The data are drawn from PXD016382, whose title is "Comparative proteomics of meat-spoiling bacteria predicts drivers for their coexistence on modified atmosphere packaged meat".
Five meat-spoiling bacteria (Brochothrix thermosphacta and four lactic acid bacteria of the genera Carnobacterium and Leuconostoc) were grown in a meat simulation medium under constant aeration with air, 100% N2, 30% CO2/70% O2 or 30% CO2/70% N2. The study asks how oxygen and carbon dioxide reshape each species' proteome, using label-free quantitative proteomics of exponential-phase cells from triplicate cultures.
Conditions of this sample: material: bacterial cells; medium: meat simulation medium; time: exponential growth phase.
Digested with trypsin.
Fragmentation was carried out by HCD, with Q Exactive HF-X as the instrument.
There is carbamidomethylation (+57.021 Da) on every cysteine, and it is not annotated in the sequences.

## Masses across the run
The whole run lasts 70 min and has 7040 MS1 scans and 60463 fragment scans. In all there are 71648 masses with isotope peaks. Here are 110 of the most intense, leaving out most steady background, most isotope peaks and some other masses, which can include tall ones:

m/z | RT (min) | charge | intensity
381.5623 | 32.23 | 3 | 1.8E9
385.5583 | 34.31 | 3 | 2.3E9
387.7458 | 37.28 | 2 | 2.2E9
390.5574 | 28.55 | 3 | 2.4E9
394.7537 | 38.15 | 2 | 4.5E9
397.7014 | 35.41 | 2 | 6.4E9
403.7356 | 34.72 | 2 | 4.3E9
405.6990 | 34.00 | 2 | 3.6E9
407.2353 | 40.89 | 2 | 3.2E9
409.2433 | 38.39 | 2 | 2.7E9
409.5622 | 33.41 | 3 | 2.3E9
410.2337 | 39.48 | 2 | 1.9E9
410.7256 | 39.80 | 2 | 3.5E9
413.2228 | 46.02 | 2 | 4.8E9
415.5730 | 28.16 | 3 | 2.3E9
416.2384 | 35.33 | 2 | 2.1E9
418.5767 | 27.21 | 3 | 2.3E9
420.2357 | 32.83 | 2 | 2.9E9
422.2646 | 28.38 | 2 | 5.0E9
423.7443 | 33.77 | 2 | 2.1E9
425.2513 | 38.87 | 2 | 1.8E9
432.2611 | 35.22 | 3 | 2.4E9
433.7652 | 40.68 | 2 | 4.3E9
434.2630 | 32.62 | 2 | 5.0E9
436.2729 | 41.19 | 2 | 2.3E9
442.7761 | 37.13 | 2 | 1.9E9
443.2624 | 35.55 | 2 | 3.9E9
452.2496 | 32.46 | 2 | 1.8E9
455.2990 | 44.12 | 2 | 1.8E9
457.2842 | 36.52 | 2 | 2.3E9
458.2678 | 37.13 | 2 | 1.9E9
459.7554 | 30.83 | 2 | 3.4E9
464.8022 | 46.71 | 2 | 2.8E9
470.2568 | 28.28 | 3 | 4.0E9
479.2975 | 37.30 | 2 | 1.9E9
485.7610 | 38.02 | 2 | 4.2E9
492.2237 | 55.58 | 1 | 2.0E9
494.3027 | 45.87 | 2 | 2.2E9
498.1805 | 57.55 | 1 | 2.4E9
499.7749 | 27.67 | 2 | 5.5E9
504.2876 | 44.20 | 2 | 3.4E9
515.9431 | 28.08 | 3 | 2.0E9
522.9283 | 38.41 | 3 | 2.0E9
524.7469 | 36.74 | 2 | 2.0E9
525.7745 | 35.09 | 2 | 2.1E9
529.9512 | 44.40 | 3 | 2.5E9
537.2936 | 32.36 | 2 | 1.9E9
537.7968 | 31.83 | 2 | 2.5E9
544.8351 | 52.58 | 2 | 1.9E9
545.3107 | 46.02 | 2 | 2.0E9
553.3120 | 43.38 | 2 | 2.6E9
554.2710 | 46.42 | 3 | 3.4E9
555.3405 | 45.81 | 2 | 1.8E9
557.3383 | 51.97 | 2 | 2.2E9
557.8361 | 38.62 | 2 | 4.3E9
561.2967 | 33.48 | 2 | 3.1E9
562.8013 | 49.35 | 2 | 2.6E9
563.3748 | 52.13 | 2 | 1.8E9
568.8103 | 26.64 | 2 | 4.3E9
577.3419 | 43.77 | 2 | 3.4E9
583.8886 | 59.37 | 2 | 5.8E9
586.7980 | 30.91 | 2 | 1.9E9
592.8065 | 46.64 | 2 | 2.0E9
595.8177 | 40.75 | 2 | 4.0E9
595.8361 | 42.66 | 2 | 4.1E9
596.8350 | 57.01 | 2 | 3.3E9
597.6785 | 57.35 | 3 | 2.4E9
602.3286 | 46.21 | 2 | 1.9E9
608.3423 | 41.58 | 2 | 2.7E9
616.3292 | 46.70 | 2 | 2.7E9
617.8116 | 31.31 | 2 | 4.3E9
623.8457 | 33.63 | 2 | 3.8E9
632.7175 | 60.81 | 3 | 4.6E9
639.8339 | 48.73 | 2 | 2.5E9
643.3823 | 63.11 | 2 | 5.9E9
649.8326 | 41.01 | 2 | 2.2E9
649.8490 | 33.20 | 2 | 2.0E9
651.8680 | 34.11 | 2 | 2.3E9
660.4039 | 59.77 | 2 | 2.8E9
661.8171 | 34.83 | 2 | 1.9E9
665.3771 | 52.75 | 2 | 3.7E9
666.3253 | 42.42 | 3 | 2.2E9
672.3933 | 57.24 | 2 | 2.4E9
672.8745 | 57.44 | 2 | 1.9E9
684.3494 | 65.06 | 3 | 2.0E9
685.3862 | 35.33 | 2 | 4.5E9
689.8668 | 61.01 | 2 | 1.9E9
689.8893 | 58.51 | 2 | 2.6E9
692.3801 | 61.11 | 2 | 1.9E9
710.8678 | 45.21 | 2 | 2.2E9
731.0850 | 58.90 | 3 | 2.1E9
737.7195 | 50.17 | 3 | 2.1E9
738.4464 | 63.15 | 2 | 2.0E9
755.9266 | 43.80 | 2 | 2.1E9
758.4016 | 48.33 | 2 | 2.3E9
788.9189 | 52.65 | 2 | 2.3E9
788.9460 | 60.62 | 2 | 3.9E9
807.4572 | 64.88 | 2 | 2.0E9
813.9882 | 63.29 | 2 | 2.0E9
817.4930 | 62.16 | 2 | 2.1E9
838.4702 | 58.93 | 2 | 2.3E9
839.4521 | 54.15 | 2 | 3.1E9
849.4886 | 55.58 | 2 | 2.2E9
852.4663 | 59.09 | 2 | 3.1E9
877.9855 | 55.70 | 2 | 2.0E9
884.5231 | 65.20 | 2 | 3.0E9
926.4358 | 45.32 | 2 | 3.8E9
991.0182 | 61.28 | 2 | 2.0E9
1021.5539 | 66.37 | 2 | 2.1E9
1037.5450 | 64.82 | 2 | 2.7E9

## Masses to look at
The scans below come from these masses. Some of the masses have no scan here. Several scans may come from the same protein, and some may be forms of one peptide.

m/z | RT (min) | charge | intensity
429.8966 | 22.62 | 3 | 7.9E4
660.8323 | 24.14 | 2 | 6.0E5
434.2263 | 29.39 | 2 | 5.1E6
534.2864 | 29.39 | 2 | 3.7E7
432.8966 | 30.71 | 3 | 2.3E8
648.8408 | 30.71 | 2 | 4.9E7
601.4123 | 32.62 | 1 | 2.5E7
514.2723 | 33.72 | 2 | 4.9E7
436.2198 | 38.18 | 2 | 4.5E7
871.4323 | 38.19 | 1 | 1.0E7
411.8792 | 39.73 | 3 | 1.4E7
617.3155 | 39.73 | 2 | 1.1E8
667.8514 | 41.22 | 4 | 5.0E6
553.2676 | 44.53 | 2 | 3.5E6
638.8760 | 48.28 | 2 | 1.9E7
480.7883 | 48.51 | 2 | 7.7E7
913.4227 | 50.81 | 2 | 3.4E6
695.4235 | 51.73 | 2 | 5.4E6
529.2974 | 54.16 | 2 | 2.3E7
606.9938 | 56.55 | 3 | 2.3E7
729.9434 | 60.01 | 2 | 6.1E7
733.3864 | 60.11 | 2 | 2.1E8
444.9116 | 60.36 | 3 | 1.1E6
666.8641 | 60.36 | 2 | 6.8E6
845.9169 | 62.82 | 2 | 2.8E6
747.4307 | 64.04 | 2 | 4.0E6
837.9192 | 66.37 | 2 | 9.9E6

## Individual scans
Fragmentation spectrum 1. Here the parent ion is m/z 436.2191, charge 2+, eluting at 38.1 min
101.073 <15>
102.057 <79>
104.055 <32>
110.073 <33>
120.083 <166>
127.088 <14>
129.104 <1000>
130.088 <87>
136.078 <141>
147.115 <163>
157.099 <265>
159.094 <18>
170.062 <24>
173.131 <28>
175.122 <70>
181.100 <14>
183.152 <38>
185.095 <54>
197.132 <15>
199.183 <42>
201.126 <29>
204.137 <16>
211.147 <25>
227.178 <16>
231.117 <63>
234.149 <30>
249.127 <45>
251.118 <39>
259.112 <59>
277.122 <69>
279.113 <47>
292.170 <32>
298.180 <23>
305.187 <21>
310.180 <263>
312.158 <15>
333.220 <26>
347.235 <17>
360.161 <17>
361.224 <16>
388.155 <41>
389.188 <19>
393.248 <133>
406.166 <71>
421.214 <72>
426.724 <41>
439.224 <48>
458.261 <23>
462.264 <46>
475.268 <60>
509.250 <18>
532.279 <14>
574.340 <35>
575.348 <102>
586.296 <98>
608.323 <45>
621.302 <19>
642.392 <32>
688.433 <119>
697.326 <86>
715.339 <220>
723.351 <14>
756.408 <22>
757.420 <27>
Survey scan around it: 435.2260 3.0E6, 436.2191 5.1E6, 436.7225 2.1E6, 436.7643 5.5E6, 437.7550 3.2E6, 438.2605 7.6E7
Peptide call: GVEFEYK [99%]
Fragment matches:
129.104  a2
157.099  b2
310.180  y2
715.339  y5
120.083  imm(F)
147.115  y1
136.078  imm(Y)
586.296  y4
130.088  y1-17
697.326  y5-18
102.057  imm(E)
421.214  y3-18
406.166  internal EFE
277.122  internal EF
259.112  internal EF-18
439.224  y3
249.127  internal EF-28
388.155  internal EFE-18
292.170  y2-18
Likely co-fragmented peptide: SPLIESVK, charge 2, m/z 436.76; its peaks: b2 185.095, b3 298.180, y3 333.220, y4 462.264, y5 575.348, y6 688.433

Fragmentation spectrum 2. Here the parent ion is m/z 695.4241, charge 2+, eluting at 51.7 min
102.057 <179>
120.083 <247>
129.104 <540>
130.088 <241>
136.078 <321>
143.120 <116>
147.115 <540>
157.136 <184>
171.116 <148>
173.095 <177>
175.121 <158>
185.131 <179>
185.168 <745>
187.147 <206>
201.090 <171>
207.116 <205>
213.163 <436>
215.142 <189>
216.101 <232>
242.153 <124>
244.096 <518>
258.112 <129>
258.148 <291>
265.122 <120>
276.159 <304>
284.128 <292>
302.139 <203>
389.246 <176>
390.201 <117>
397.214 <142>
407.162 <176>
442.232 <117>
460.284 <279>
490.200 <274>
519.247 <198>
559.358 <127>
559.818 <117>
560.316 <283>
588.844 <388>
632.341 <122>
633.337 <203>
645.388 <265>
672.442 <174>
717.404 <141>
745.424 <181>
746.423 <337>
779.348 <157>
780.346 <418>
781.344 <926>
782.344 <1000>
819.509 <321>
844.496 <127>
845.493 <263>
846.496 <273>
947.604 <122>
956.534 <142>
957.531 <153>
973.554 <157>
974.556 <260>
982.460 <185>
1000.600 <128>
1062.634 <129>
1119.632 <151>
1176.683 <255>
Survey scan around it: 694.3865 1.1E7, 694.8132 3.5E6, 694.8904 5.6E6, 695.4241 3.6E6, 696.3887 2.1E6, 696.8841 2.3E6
Peptide call: VLNDKFLVALEK picked at isotope +1 [99%]
Fragment matches:
185.168  a2
129.104  y1-18
147.115  y1
213.163  b2
588.844  y10(2+)
819.509  y7
276.159  y2
258.148  y2-18
460.284  y4
645.388  y11(2+)
1176.683  y10
120.083  imm(F)
130.088  y1-17
102.057  imm(E)
389.246  y3
672.442  y6
717.404  b6
1062.634  y9
1000.600  b9
559.358  y5
947.604  y8
442.232  b4

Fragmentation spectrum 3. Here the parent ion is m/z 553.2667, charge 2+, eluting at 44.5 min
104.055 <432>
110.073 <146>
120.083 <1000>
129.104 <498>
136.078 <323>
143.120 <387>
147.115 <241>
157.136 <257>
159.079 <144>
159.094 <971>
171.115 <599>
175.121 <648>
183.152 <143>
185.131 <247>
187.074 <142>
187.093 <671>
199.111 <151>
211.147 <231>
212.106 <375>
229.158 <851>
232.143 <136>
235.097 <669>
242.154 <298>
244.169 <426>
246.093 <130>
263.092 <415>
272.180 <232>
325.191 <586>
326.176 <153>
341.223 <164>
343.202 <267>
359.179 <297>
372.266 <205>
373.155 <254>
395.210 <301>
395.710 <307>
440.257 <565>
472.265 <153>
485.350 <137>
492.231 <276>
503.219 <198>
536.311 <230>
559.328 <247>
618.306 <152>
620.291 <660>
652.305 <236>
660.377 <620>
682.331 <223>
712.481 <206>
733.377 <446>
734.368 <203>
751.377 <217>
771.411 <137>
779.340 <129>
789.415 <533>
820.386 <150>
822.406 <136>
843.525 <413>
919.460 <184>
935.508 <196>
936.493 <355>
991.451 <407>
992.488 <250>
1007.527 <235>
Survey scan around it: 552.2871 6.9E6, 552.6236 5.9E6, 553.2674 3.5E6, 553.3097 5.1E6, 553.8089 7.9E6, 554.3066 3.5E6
Peptide call: GEWIQMADR [98%]
Fragment matches:
159.094  imm(W)
620.291  y5
175.121  y1
733.377  y6
104.055  imm(M)
492.231  y4
373.155  b3
919.460  y7
159.079  a2
187.074  b2

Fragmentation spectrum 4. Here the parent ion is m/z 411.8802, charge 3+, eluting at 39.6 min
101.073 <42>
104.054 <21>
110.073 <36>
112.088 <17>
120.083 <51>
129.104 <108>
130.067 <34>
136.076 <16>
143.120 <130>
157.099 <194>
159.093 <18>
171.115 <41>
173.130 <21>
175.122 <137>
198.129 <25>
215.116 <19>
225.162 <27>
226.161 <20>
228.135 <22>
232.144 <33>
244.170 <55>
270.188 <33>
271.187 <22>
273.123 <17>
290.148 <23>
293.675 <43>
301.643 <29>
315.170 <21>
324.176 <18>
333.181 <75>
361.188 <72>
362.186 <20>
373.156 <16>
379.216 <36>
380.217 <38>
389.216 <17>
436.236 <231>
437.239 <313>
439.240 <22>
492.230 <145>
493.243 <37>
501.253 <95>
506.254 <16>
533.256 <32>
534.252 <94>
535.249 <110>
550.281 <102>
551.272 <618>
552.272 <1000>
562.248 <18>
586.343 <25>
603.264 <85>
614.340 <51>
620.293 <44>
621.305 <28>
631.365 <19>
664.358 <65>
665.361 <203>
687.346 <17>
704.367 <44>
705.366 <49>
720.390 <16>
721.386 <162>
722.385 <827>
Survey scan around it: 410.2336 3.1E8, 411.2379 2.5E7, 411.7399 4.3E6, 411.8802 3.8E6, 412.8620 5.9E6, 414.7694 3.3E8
Relative to scan 3, the neutral mass is about 128.10 Da heavier. Shared peaks include scan 3's y1, y4 and y5. Moved by the same mass: that scan's b2 to 315.170 (b3 here), b3 to 501.253 (b4 here).
Peptide call: KGEWIQMADR [90%]
Fragment matches:
492.230  y4
175.122  y1
501.253  b4
603.264  y5-17
361.188  y3
614.340  b5
620.293  y5
101.073  imm(Q)
301.643  y5-18(2+)
586.343  a5
290.148  y2
104.054  imm(M)
315.170  b3
159.093  imm(W)
273.123  y2-17
112.088  imm(R-17)

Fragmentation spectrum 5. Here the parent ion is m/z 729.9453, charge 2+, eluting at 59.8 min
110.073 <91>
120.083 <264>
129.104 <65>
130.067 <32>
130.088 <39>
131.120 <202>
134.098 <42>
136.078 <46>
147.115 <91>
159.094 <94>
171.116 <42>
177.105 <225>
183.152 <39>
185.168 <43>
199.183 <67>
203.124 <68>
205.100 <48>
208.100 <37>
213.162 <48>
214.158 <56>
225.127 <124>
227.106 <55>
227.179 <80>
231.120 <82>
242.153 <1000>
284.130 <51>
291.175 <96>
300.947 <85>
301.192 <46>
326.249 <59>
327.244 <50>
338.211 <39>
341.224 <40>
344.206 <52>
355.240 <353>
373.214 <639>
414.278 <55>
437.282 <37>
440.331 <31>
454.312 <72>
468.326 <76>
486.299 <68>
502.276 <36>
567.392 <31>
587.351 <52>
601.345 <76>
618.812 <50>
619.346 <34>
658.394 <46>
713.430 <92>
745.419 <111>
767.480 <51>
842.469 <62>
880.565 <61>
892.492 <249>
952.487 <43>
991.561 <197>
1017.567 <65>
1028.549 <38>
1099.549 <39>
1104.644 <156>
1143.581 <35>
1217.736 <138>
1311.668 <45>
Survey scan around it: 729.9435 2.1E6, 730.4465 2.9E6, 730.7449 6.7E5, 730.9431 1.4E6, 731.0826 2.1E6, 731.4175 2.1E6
Peptide call: LQILVFSATIPEK [99%]
Fragment matches:
242.153  b2
373.214  y3
355.240  b3
120.083  imm(F)
892.492  y8
991.561  y9
1104.644  y10
1217.736  y11
225.127  b2-17
745.419  y7
147.115  y1
227.179  internal IL
468.326  b4
454.312  internal QILV
486.299  y4
199.183  internal IL-28
129.104  y1-18
326.249  internal ILV
214.158  a2
227.106  internal PE
587.351  y5
327.244  a3
213.162  internal LV
658.394  y6
185.168  internal LV-28
338.211  b3-17
130.088  y1-17
567.392  b5
440.331  a4

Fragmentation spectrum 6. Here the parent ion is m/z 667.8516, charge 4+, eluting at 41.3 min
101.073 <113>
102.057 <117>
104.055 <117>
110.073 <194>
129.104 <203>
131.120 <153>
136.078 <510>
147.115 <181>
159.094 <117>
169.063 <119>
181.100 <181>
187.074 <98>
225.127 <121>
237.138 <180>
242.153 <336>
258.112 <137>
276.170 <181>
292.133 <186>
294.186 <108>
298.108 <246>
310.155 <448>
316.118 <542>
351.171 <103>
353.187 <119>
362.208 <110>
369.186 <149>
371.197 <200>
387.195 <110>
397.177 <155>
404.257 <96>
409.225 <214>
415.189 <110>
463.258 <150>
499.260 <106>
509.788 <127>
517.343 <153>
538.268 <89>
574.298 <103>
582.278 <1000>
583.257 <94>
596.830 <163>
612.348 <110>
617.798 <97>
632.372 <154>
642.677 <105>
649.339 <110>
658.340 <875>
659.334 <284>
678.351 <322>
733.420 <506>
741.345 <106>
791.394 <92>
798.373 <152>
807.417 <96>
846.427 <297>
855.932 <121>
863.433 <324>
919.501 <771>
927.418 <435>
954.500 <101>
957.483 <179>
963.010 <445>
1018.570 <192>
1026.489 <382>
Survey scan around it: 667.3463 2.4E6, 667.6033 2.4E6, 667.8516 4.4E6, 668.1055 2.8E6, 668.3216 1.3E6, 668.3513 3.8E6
Peptide call: IQEQLMPTIHRGESAIGQSQTGTGK picked at isotope +1 [90%]
Fragment matches:
963.010  y19(2+)
242.153  b2
863.433  y9
678.351  y7
129.104  y1-18
371.197  b3
110.073  imm(H)
147.115  y1
463.258  y5
225.127  b2-17
353.187  b3-18
102.057  imm(E)
104.055  imm(M)
101.073  imm(Q)
612.348  b5
362.208  y4
499.260  b4
954.500  y19-17(2+)
807.417  y16(2+)

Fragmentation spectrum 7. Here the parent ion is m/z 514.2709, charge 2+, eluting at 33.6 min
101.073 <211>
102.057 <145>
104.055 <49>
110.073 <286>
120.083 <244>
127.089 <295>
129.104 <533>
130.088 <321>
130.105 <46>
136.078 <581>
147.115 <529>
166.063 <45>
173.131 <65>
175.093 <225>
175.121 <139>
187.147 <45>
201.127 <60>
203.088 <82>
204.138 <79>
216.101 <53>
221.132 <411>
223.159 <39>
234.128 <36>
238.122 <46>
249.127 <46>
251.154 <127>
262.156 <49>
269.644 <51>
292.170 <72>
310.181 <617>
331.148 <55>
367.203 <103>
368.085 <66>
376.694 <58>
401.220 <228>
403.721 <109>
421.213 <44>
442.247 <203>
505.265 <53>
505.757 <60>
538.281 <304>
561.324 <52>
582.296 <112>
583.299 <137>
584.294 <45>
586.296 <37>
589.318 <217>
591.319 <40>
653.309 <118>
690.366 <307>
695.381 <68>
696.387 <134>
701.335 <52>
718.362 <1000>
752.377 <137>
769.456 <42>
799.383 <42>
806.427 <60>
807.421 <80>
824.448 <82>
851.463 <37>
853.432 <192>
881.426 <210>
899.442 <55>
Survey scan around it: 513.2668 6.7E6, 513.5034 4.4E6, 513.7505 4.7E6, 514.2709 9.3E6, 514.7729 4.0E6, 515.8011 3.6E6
Relative to scan 1, this peptide measures about 156.10 Da heavier. Shared peaks include that scan's y1, y2 and y4.
Peptide call: RGVEFEYK [99%]
Fragment matches:
718.362  b6
310.181  y2
136.078  imm(Y)
129.104  y1-18
147.115  y1
130.088  y1-17
690.366  a6
120.083  imm(F)
589.318  b5
881.426  b7
442.247  b4
853.432  a7
102.057  imm(E)
292.170  y2-18
505.757  precursor-17(2+)
505.265  precursor-18(2+)
701.335  b6-17
561.324  a5
421.213  y3-18
586.296  y4

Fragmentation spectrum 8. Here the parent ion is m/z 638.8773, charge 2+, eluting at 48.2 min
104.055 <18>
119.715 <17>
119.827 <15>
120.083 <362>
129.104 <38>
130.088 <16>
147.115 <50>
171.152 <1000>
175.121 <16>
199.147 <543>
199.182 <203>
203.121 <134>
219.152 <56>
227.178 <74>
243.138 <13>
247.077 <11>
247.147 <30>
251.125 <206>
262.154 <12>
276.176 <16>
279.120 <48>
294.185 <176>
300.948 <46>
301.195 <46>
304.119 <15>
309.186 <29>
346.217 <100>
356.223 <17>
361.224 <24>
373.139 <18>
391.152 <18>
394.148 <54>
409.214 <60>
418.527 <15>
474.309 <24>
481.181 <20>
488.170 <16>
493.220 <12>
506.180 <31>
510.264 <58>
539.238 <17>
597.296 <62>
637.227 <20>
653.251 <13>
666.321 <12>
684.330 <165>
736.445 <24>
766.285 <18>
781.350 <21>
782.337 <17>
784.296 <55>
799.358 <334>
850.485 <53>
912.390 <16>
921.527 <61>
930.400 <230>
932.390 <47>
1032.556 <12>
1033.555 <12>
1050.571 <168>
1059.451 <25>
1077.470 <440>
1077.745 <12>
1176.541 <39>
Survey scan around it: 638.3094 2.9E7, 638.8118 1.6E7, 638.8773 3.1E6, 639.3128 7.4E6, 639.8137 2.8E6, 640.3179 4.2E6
Peptide call: LIEANVYIVSR [90%]
Fragment matches:
199.182  a2
1050.571  y9
227.178  b2
921.527  y8
850.485  y7
736.445  y6
474.309  y4
361.224  y3
356.223  b3
175.121  y1
1033.555  y9-18 isotope
1032.556  y9-18
262.154  y2
Likely co-fragmented peptide: VVFMDSSTDFK, charge 2, m/z 638.31; its peaks: y1 147.115, b2 199.147, y2 294.185, b3 346.217, y3 409.214, y4 510.264, y5 597.296, y6 684.330, y7 799.358, y8 930.400, y9 1077.470, y10 1176.541

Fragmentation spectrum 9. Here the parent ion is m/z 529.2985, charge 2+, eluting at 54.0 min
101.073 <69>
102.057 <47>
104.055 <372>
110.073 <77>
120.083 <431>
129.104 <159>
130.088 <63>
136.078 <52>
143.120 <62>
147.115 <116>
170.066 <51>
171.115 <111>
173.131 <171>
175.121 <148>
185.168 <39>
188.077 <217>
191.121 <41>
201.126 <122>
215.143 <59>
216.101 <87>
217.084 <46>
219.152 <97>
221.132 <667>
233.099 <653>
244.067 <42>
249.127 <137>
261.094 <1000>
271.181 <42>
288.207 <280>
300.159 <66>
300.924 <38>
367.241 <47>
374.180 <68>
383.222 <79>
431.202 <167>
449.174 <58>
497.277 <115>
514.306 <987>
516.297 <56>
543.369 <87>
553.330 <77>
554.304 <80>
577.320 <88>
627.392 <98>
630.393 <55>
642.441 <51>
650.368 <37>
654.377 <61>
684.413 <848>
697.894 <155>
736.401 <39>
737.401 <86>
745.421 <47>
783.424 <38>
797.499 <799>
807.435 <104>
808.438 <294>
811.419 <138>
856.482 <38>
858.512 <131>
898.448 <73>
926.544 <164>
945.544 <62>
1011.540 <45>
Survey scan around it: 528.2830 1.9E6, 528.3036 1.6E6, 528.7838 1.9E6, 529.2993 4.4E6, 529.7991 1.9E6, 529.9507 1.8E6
Peptide call: MEIGIPELR [99%]
Fragment matches:
261.094  b2
514.306  y4
684.413  y6
797.499  y7
233.099  a2
104.055  imm(M)
288.207  y2
431.202  b4
926.544  y8
175.121  y1
497.277  y4-17
171.115  internal IG
627.392  y5
374.180  b3
300.159  internal EIG
143.120  internal IG-28
102.057  imm(E)
271.181  y2-17

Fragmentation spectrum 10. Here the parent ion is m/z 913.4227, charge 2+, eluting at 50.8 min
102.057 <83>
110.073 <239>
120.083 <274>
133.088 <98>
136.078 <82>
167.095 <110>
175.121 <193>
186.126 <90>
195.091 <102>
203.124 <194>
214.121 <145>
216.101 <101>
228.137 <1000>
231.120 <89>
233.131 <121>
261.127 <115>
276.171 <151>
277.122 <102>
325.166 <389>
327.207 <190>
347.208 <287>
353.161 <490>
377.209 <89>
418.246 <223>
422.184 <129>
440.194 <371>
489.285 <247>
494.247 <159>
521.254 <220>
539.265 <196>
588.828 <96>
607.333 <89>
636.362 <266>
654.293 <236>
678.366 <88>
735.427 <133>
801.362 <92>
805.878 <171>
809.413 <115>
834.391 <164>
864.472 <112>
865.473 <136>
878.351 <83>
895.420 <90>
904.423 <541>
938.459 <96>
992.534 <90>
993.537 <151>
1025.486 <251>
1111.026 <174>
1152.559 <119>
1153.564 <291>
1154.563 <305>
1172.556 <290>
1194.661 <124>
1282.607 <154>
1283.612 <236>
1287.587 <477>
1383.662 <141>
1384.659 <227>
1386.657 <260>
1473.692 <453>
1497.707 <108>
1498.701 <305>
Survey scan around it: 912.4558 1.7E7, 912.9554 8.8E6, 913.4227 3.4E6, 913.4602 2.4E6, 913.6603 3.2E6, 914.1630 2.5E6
Peptide call: SAGHSVDFSEMALTMSR [90%]
Fragment matches:
904.423  precursor-18(2+)
353.161  b4
1287.587  y11
1473.692  y13
325.166  a4
440.194  b5
1172.556  y10
120.083  imm(F)
1386.657  y12
1025.486  y9
110.073  imm(H)
654.293  b7
521.254  b6-18
539.265  b6
175.121  y1
805.878  y14(2+)
834.391  y15(2+)
494.247  y4
422.184  b5-18
809.413  y7
167.095  internal GH-28
195.091  internal GH
216.101  b3
938.459  y8
801.362  b8
607.333  y5
678.366  y6
102.057  imm(E)
Likely co-fragmented peptide: INVNTECQEVFAAATR, charge 2, m/z 911.95; its peaks: b2 228.137, y2 276.171, b3 327.207, y3 347.208, y4 418.246, y5 489.285, y7 735.427, y8 864.472, y9 992.534, y10 1152.559

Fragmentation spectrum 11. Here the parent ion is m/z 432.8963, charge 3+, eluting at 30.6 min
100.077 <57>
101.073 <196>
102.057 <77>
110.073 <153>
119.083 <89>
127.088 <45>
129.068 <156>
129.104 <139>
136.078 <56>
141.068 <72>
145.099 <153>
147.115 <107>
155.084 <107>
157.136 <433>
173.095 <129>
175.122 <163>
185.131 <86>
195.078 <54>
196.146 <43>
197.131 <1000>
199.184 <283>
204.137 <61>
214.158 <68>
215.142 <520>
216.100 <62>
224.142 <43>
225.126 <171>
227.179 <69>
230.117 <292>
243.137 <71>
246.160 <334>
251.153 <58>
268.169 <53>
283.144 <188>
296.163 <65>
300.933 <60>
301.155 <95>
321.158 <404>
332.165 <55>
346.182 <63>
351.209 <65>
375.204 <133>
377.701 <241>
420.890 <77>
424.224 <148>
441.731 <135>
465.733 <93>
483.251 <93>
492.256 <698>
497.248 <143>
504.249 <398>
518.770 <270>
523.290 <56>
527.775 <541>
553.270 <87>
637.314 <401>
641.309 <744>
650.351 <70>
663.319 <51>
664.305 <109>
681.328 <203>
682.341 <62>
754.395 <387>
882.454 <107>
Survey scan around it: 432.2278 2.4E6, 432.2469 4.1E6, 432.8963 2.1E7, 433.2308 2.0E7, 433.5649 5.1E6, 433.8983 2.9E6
Peptide call: ELATQIHEEAR [99%]
Fragment matches:
641.309  y5
492.256  y8(2+)
527.775  y9(2+)
215.142  a2
157.136  internal LA-28
321.158  y5(2+)
504.249  y4
754.395  y6
246.160  y2
230.117  internal TQ
518.770  y9-18(2+)
377.701  y6(2+)
101.073  imm(Q)
283.144  internal ATQ-18
225.126  b2-18
175.122  y1
110.073  imm(H)
145.099  internal AT-28
441.731  y7(2+)
375.204  y3
173.095  internal AT
155.084  internal AT-18
882.454  y7
301.155  internal ATQ
483.251  y8-18(2+)
553.270  b10-17(2+)
185.131  internal LA
102.057  a1
243.137  b2
296.163  b3-18
251.153  internal IH

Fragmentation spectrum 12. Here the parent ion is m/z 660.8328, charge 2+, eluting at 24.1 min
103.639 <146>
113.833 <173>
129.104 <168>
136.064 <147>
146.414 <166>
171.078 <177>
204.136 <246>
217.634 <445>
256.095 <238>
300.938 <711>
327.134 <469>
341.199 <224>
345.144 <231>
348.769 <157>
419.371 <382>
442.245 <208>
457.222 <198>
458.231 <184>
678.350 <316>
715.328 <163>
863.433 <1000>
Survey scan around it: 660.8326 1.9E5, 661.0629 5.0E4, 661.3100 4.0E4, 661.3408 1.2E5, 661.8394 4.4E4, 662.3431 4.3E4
Peptide call: GESAIGQSQTGTGK [90%]
Fragment matches:
863.433  y9
327.134  b4-18
678.350  y7
204.136  y2
256.095  b3-18
345.144  b4
458.231  b5
129.104  y1-18

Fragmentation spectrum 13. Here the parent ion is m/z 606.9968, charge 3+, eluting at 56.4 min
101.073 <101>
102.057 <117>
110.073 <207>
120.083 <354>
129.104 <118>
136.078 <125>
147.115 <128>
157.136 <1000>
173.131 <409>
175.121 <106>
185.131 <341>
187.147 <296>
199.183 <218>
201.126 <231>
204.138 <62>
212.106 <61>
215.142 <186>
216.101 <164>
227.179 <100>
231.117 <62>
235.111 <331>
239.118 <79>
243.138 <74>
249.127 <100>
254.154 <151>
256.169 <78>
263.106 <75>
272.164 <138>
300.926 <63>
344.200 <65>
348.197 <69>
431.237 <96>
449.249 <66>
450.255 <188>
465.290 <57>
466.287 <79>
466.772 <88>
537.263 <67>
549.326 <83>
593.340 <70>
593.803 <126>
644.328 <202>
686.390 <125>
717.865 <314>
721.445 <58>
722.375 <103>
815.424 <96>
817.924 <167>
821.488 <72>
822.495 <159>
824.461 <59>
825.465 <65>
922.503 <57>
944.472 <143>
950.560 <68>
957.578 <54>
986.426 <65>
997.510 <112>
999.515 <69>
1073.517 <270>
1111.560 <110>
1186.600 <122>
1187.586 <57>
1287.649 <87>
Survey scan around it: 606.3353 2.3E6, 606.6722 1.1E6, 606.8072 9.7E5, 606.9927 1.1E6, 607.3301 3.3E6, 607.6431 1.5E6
Peptide call: AISIFTIEEEHVFQR [90%]
Fragment matches:
157.136  a2
173.131  internal IS-28
120.083  imm(F)
185.131  b2
717.865  y11(2+)
187.147  internal TI-28
1073.517  y8
201.126  internal IS
110.073  imm(H)
644.328  y10(2+)
450.255  y3
215.142  internal TI
817.924  y13(2+)
254.154  b3-18
944.472  y7
272.164  b3
593.803  y9(2+)
1186.600  y9
102.057  imm(E)
175.121  y1
101.073  imm(Q)
249.127  internal FT
815.424  y6
1287.649  y10
549.326  y4
243.138  internal IE
348.197  internal SIF
537.263  y8(2+)
449.249  internal SIFT
231.117  internal FT-18

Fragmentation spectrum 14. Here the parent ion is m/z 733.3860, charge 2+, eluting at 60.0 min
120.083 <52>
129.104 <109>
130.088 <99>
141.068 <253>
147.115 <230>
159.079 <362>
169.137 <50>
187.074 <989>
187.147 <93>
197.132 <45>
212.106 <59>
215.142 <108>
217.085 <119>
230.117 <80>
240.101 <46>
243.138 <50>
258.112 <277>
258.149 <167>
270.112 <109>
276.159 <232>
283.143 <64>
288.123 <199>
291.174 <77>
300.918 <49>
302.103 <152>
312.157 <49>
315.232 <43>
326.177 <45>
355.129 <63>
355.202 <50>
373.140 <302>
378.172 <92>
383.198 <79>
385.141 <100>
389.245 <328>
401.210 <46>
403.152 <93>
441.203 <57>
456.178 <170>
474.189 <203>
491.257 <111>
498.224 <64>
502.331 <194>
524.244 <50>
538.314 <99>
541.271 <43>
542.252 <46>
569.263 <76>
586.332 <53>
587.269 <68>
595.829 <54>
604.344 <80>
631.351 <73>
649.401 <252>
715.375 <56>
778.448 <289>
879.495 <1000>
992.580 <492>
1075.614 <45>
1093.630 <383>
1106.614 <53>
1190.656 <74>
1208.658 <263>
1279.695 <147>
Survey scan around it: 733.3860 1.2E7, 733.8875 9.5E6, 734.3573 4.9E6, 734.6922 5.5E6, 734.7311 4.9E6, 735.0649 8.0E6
Peptide call: ADADTLTEFLLEK [99%]
Fragment matches:
879.495  y7
187.074  b2
992.580  y8
1093.630  y9
159.079  a2
389.245  y3
373.140  b4
778.448  y6
258.112  b3
1208.658  y10
649.401  y5
276.159  y2
147.115  y1
474.189  b5
288.123  internal ADT
502.331  y4
456.178  b5-18
258.149  y2-18
302.103  internal DAD
1279.695  y11
217.085  internal DT
491.257  internal LTEF
129.104  y1-18
270.112  internal ADT-18
215.142  internal TL
130.088  y1-17
538.314  y9-18(2+)
187.147  internal TL-28
403.152  internal DADT
378.172  internal TEF
230.117  a3
569.263  b6-18
1190.656  y10-18
631.351  y11-18(2+)
355.129  b4-18
595.829  y10-18(2+)
120.083  imm(F)
243.138  internal LE
401.210  internal ADTL
240.101  b3-18
1075.614  y9-18
197.132  internal TL-18

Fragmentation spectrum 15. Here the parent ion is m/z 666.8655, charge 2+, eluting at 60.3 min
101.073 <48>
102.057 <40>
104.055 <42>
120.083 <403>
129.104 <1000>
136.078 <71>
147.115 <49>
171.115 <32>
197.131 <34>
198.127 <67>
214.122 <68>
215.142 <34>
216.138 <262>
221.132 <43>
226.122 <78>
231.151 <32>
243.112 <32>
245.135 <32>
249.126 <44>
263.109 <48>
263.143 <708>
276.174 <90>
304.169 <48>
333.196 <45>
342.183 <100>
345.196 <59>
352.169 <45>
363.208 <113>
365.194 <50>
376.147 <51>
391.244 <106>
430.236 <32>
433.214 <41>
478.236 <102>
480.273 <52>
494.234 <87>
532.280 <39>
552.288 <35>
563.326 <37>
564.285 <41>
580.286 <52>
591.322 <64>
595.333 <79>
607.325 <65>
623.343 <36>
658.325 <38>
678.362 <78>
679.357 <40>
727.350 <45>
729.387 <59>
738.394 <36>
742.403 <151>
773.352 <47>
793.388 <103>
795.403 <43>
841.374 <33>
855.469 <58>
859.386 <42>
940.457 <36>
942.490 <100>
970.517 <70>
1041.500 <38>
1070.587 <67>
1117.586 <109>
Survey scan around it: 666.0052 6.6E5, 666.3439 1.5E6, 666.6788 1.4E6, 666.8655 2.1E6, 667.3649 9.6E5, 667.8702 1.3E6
Peptide call: SKFDIFGFKPF [99%]
Fragment matches:
263.143  y2
120.083  imm(F)
216.138  b2
742.403  y6
363.208  b3
1117.586  y9
391.244  y3
478.236  b4
942.490  b8
276.174  internal KF
595.333  y5
970.517  y8
1070.587  b9
198.127  b2-18
591.322  b5
345.196  b3-18
263.109  internal FD
333.196  internal GFK
352.169  internal FGF
433.214  internal DIFG
563.326  a5
738.394  b6
623.343  y10(2+)

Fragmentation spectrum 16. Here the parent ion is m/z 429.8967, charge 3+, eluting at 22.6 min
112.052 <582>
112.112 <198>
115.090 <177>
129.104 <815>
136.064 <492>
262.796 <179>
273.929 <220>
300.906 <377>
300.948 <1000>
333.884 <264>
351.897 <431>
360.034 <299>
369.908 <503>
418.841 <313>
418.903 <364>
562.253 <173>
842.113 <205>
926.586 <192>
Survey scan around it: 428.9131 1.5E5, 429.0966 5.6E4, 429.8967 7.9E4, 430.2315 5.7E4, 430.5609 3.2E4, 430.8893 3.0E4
Peptide call: unknown

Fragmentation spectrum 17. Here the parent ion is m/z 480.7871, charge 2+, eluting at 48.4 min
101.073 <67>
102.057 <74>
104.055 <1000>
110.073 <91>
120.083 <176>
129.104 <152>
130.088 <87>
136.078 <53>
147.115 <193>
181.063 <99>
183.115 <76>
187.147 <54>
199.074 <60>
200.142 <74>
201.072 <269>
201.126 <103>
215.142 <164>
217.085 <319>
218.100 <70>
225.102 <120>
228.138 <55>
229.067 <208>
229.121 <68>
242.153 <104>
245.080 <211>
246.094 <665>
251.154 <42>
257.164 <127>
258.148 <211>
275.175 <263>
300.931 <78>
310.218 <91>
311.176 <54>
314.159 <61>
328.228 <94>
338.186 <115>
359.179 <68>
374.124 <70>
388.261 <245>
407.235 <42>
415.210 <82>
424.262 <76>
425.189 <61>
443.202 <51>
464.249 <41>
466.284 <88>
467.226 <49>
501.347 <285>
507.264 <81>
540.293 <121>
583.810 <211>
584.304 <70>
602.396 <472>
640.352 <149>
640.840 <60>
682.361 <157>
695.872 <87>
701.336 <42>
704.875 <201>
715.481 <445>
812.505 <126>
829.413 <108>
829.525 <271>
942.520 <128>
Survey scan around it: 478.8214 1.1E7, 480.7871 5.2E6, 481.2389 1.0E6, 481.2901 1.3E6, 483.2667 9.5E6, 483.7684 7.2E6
Peptide call: MNLTLLQK [99%]
Fragment matches:
104.055  imm(M)
246.094  b2
602.396  y5
715.481  y6
501.347  y4
829.525  y7
275.175  y2
388.261  y3
258.148  y2-17
229.067  b2-17
147.115  y1
215.142  internal LT
129.104  y1-18
257.164  y2-18
812.505  y7-17
242.153  internal LQ
328.228  internal LTL
310.218  internal LTL-18
130.088  y1-17
200.142  internal NL-28
218.100  a2
359.179  b3
101.073  imm(Q)
228.138  internal NL
187.147  internal LT-28
443.202  b4-17

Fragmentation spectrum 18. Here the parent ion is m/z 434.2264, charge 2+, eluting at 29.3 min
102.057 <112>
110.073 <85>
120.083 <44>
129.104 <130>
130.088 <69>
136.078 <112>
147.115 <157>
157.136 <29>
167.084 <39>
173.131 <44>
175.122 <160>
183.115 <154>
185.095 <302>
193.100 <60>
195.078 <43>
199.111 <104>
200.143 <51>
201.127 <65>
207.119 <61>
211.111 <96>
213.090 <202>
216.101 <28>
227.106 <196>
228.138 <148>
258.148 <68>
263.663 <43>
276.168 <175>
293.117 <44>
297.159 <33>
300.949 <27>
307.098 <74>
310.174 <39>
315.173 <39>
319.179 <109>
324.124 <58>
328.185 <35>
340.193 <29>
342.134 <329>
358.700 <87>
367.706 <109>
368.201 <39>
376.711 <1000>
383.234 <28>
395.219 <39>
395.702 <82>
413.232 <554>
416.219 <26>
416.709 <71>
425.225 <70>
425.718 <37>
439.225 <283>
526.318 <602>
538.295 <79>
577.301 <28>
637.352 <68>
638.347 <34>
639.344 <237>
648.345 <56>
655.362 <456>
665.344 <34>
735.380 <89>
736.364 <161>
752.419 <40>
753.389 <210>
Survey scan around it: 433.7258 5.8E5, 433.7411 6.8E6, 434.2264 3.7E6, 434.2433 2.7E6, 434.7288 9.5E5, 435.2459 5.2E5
Peptide call: DPEIHTR [99%]
Fragment matches:
376.711  y6(2+)
526.318  y4
413.232  y3
655.362  y5
342.134  b3
185.095  a2
213.090  b2
227.106  internal PE
276.168  y2
175.122  y1
102.057  imm(E)
319.179  y5-18(2+)
367.706  y6-18(2+)
199.111  internal PE-28
110.073  imm(H)
425.225  precursor-18(2+)
637.352  y5-18
324.124  b3-18
263.663  y4(2+)
195.078  b2-18
752.419  y6
368.201  y6-17(2+)
395.219  y3-18
328.185  y5(2+)
340.193  internal PEI

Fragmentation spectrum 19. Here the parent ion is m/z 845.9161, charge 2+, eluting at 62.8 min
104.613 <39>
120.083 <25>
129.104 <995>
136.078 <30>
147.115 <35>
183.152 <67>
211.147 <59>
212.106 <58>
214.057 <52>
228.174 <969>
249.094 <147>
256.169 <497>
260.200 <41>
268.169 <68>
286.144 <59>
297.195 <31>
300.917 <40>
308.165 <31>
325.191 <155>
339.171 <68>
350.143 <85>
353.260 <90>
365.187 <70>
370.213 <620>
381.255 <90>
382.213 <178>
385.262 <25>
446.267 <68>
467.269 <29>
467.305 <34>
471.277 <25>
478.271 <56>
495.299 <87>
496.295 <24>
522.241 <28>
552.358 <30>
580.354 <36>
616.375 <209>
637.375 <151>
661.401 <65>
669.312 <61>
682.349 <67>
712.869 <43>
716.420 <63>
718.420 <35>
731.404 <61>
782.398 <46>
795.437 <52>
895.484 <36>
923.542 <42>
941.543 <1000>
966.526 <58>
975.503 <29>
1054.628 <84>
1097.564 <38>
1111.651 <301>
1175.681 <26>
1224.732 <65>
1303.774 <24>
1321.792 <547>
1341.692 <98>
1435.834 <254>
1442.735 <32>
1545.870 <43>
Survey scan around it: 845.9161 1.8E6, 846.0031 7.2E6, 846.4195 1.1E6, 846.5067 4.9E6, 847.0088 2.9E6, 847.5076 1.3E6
Peptide call: TM(+15.99)TPFMALIFCNTK [90%]
Fragment matches:
129.104  y1-18
249.094  b2
1341.692  y11
350.143  b3
669.312  y5
286.144  b3-64
966.526  y8
782.398  y6
712.869  y12-18(2+)
1097.564  y9
895.484  y7
147.115  y1
1442.735  y12
522.241  y4
120.083  imm(F)

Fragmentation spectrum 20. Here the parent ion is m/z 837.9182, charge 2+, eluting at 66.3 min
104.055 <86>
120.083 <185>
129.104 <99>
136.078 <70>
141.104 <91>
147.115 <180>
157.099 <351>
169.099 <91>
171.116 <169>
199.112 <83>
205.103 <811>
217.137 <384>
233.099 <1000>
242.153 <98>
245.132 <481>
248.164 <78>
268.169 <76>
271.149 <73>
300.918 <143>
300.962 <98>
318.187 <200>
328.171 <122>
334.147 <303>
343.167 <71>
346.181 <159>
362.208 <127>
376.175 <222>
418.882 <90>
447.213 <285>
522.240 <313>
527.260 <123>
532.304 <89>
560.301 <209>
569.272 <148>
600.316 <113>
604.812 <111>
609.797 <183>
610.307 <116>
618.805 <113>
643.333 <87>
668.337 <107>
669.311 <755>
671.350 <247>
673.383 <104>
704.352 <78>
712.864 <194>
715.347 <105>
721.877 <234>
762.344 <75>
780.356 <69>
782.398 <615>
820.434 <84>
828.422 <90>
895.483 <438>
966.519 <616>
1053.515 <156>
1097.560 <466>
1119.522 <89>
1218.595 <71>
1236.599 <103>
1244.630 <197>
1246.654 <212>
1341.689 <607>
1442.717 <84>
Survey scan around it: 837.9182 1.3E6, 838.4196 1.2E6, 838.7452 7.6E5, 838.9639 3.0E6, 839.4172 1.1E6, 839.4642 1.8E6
Relative to scan 19, the neutral mass is about 16.00 Da lighter. Recurring here: that scan's y1, y4, y5, y6, y7, y8, y9 and y11. Shifted by that mass: scan 19's b2 to 233.099, b3 to 334.147.
Peptide call: TMTPFMALIFCNTK [99%]
Fragment matches:
233.099  b2
205.103  a2
669.311  y5
966.519  y8
782.398  y6
1341.689  y11
245.132  internal PF
1097.560  y9
895.483  y7
217.137  internal PF-28
522.240  y4
334.147  b3
447.213  internal PFMA
671.350  y11(2+)
721.877  y12(2+)
376.175  internal PFM
560.301  internal PFMAL
1244.630  y10
712.864  y12-18(2+)
120.083  imm(F)
147.115  y1
171.116  internal TP-28
346.181  internal TPF
362.208  y3
328.171  internal TPF-18
673.383  internal PFMALI
129.104  y1-18
104.055  imm(M)
199.112  internal TP
248.164  y2
762.344  b7-18
780.356  b7

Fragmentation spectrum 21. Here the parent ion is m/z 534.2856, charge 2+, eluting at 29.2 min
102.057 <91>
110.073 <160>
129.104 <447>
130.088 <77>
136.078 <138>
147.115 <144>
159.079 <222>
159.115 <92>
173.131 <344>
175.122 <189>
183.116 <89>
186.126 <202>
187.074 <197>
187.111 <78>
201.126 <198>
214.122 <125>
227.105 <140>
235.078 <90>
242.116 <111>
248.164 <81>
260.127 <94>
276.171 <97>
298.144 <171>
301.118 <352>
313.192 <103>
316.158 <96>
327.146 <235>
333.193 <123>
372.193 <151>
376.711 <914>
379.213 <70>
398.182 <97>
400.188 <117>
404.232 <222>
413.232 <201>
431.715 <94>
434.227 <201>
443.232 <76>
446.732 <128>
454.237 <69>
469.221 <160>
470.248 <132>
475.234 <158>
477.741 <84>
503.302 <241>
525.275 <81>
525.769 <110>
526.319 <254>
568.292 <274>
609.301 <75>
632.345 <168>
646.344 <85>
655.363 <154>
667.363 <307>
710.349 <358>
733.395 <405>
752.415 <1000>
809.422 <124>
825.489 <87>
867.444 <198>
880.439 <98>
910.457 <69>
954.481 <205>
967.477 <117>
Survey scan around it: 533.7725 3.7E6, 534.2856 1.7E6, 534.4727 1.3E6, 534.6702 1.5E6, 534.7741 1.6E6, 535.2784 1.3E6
Against scan 18, the neutral mass is about 200.12 Da heavier. The two peak together, so the shorter may have broken off the longer in the ion source. Recurring here: that scan's y1, y2, y3, y4, y5, y6 and y6(2+).
Peptide call: LSDPEIHTR [99%]
Fragment matches:
752.415  y6
376.711  y6(2+)
173.131  a2
526.319  y4
954.481  y8
413.232  y3
434.227  y7(2+)
867.444  y7
201.126  b2
175.122  y1
298.144  b3-18
110.073  imm(H)
655.363  y5
227.105  internal PE
525.769  precursor-17(2+)
276.171  y2
316.158  b3
102.057  imm(E)
183.116  b2-18
477.741  y8(2+)
525.275  precursor-18(2+)
Likely co-fragmented peptide: VSM(+15.99)TEVAGTR, charge 2, m/z 533.77; its peaks: b2 187.111, y3 333.193, y4 404.232, y5 503.302, y6 632.345, y7 733.395, y8 880.439

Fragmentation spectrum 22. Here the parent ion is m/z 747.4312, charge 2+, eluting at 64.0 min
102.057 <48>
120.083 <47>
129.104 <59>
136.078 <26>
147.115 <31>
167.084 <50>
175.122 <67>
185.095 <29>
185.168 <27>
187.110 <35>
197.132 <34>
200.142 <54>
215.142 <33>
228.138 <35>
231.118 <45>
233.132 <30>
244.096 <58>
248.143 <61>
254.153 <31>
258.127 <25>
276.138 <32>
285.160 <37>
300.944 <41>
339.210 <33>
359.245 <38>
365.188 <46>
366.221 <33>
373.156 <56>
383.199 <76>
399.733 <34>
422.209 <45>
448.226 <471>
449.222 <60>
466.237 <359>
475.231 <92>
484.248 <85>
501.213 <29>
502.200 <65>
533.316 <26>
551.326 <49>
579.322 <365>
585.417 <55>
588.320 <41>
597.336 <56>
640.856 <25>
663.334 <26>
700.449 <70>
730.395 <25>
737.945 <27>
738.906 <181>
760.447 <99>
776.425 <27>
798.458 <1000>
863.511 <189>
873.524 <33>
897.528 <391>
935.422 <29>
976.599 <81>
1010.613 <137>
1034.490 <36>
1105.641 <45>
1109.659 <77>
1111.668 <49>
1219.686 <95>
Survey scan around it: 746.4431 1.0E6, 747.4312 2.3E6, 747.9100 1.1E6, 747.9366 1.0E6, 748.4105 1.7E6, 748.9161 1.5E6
Peptide call: (-17.03)-QGLTTIVPIIGGGER [99%]
Fragment matches:
798.458  y8
897.528  y9
579.322  b6-18
466.237  b5-18
1010.613  y10
475.231  y5
484.248  b5
383.199  b4
175.122  y1
244.096  internal GGE
597.336  b6
1111.668  y11
102.057  imm(E)
365.188  b4-18
588.320  y6
285.160  internal IGGG
228.138  internal IGG
399.733  y8(2+)
197.132  internal VP
215.142  internal LT
254.153  a3
776.425  b8-17
Likely co-fragmented peptide: QFNEIYDLLAIR, charge 2, m/z 747.91; its peaks: b2 276.138, y3 359.245, y5 585.417, y6 700.449, y7 863.511, y8 976.599, y9 1105.641, y10 1219.686

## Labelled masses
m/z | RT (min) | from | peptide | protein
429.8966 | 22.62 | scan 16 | unknown | -
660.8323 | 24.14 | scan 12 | GESAIGQSQTGTGK | cshB
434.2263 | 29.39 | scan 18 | DPEIHTR | cshB
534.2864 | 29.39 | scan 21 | LSDPEIHTR | cshB
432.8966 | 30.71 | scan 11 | ELATQIHEEAR | cshB
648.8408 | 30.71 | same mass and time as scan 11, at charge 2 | ELATQIHEEAR | cshB
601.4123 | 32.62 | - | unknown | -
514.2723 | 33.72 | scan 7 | RGVEFEYK | cshB
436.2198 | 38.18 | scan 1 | GVEFEYK | cshB
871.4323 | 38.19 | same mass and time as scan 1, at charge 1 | GVEFEYK | cshB
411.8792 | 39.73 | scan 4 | KGEWIQMADR | cshB
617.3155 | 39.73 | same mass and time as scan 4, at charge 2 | KGEWIQMADR | cshB
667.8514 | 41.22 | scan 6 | IQEQLMPTIHRGESAIGQSQTGTGK picked at isotope +1 | cshB
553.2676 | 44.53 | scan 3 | GEWIQMADR | cshB
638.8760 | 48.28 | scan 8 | LIEANVYIVSR | codY
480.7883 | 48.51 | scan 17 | MNLTLLQK | codY
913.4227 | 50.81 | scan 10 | SAGHSVDFSEMALTMSR | codY
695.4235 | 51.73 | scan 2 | VLNDKFLVALEK picked at isotope +1 | codY
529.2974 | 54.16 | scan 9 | MEIGIPELR | fapR
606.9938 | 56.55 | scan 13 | AISIFTIEEEHVFQR | fapR
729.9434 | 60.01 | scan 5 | LQILVFSATIPEK | cshB
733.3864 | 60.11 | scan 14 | ADADTLTEFLLEK | cshB
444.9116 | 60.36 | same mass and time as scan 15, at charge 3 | SKFDIFGFKPF | cshB
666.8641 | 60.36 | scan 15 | SKFDIFGFKPF | cshB
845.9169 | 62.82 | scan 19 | TM(+15.99)TPFMALIFCNTK | cshB
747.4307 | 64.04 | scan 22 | (-17.03)-QGLTTIVPIIGGGER | codY
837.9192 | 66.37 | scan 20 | TMTPFMALIFCNTK | cshB

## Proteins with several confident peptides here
- Scans 1, 3, 4, 5, 6, 7, 11, 12, 14, 15, 18, 19, 20 and 21: 13 peptides of DEAD-box ATP-dependent RNA helicase CshB (cshB, A0A1D2K914). These scans cover residues 6-16, 32-56, 85-95, 100-108, 182-194, 243-269, 364-371 and 375-384 of its 447 residues.
- Scans 2, 8, 10, 17 and 22: 5 peptides of Global transcriptional regulator CodY (codY, A0A1D2KW56). These scans cover residues 1-8, 19-46, 110-124 and 246-257 of its 260 residues.
- Scans 9 and 13: 2 peptides of Fatty acid biosynthesis transcriptional regulator (fapR, A0A1D2LRS4). These scans cover residues 44-52 and 88-102 of its 191 residues.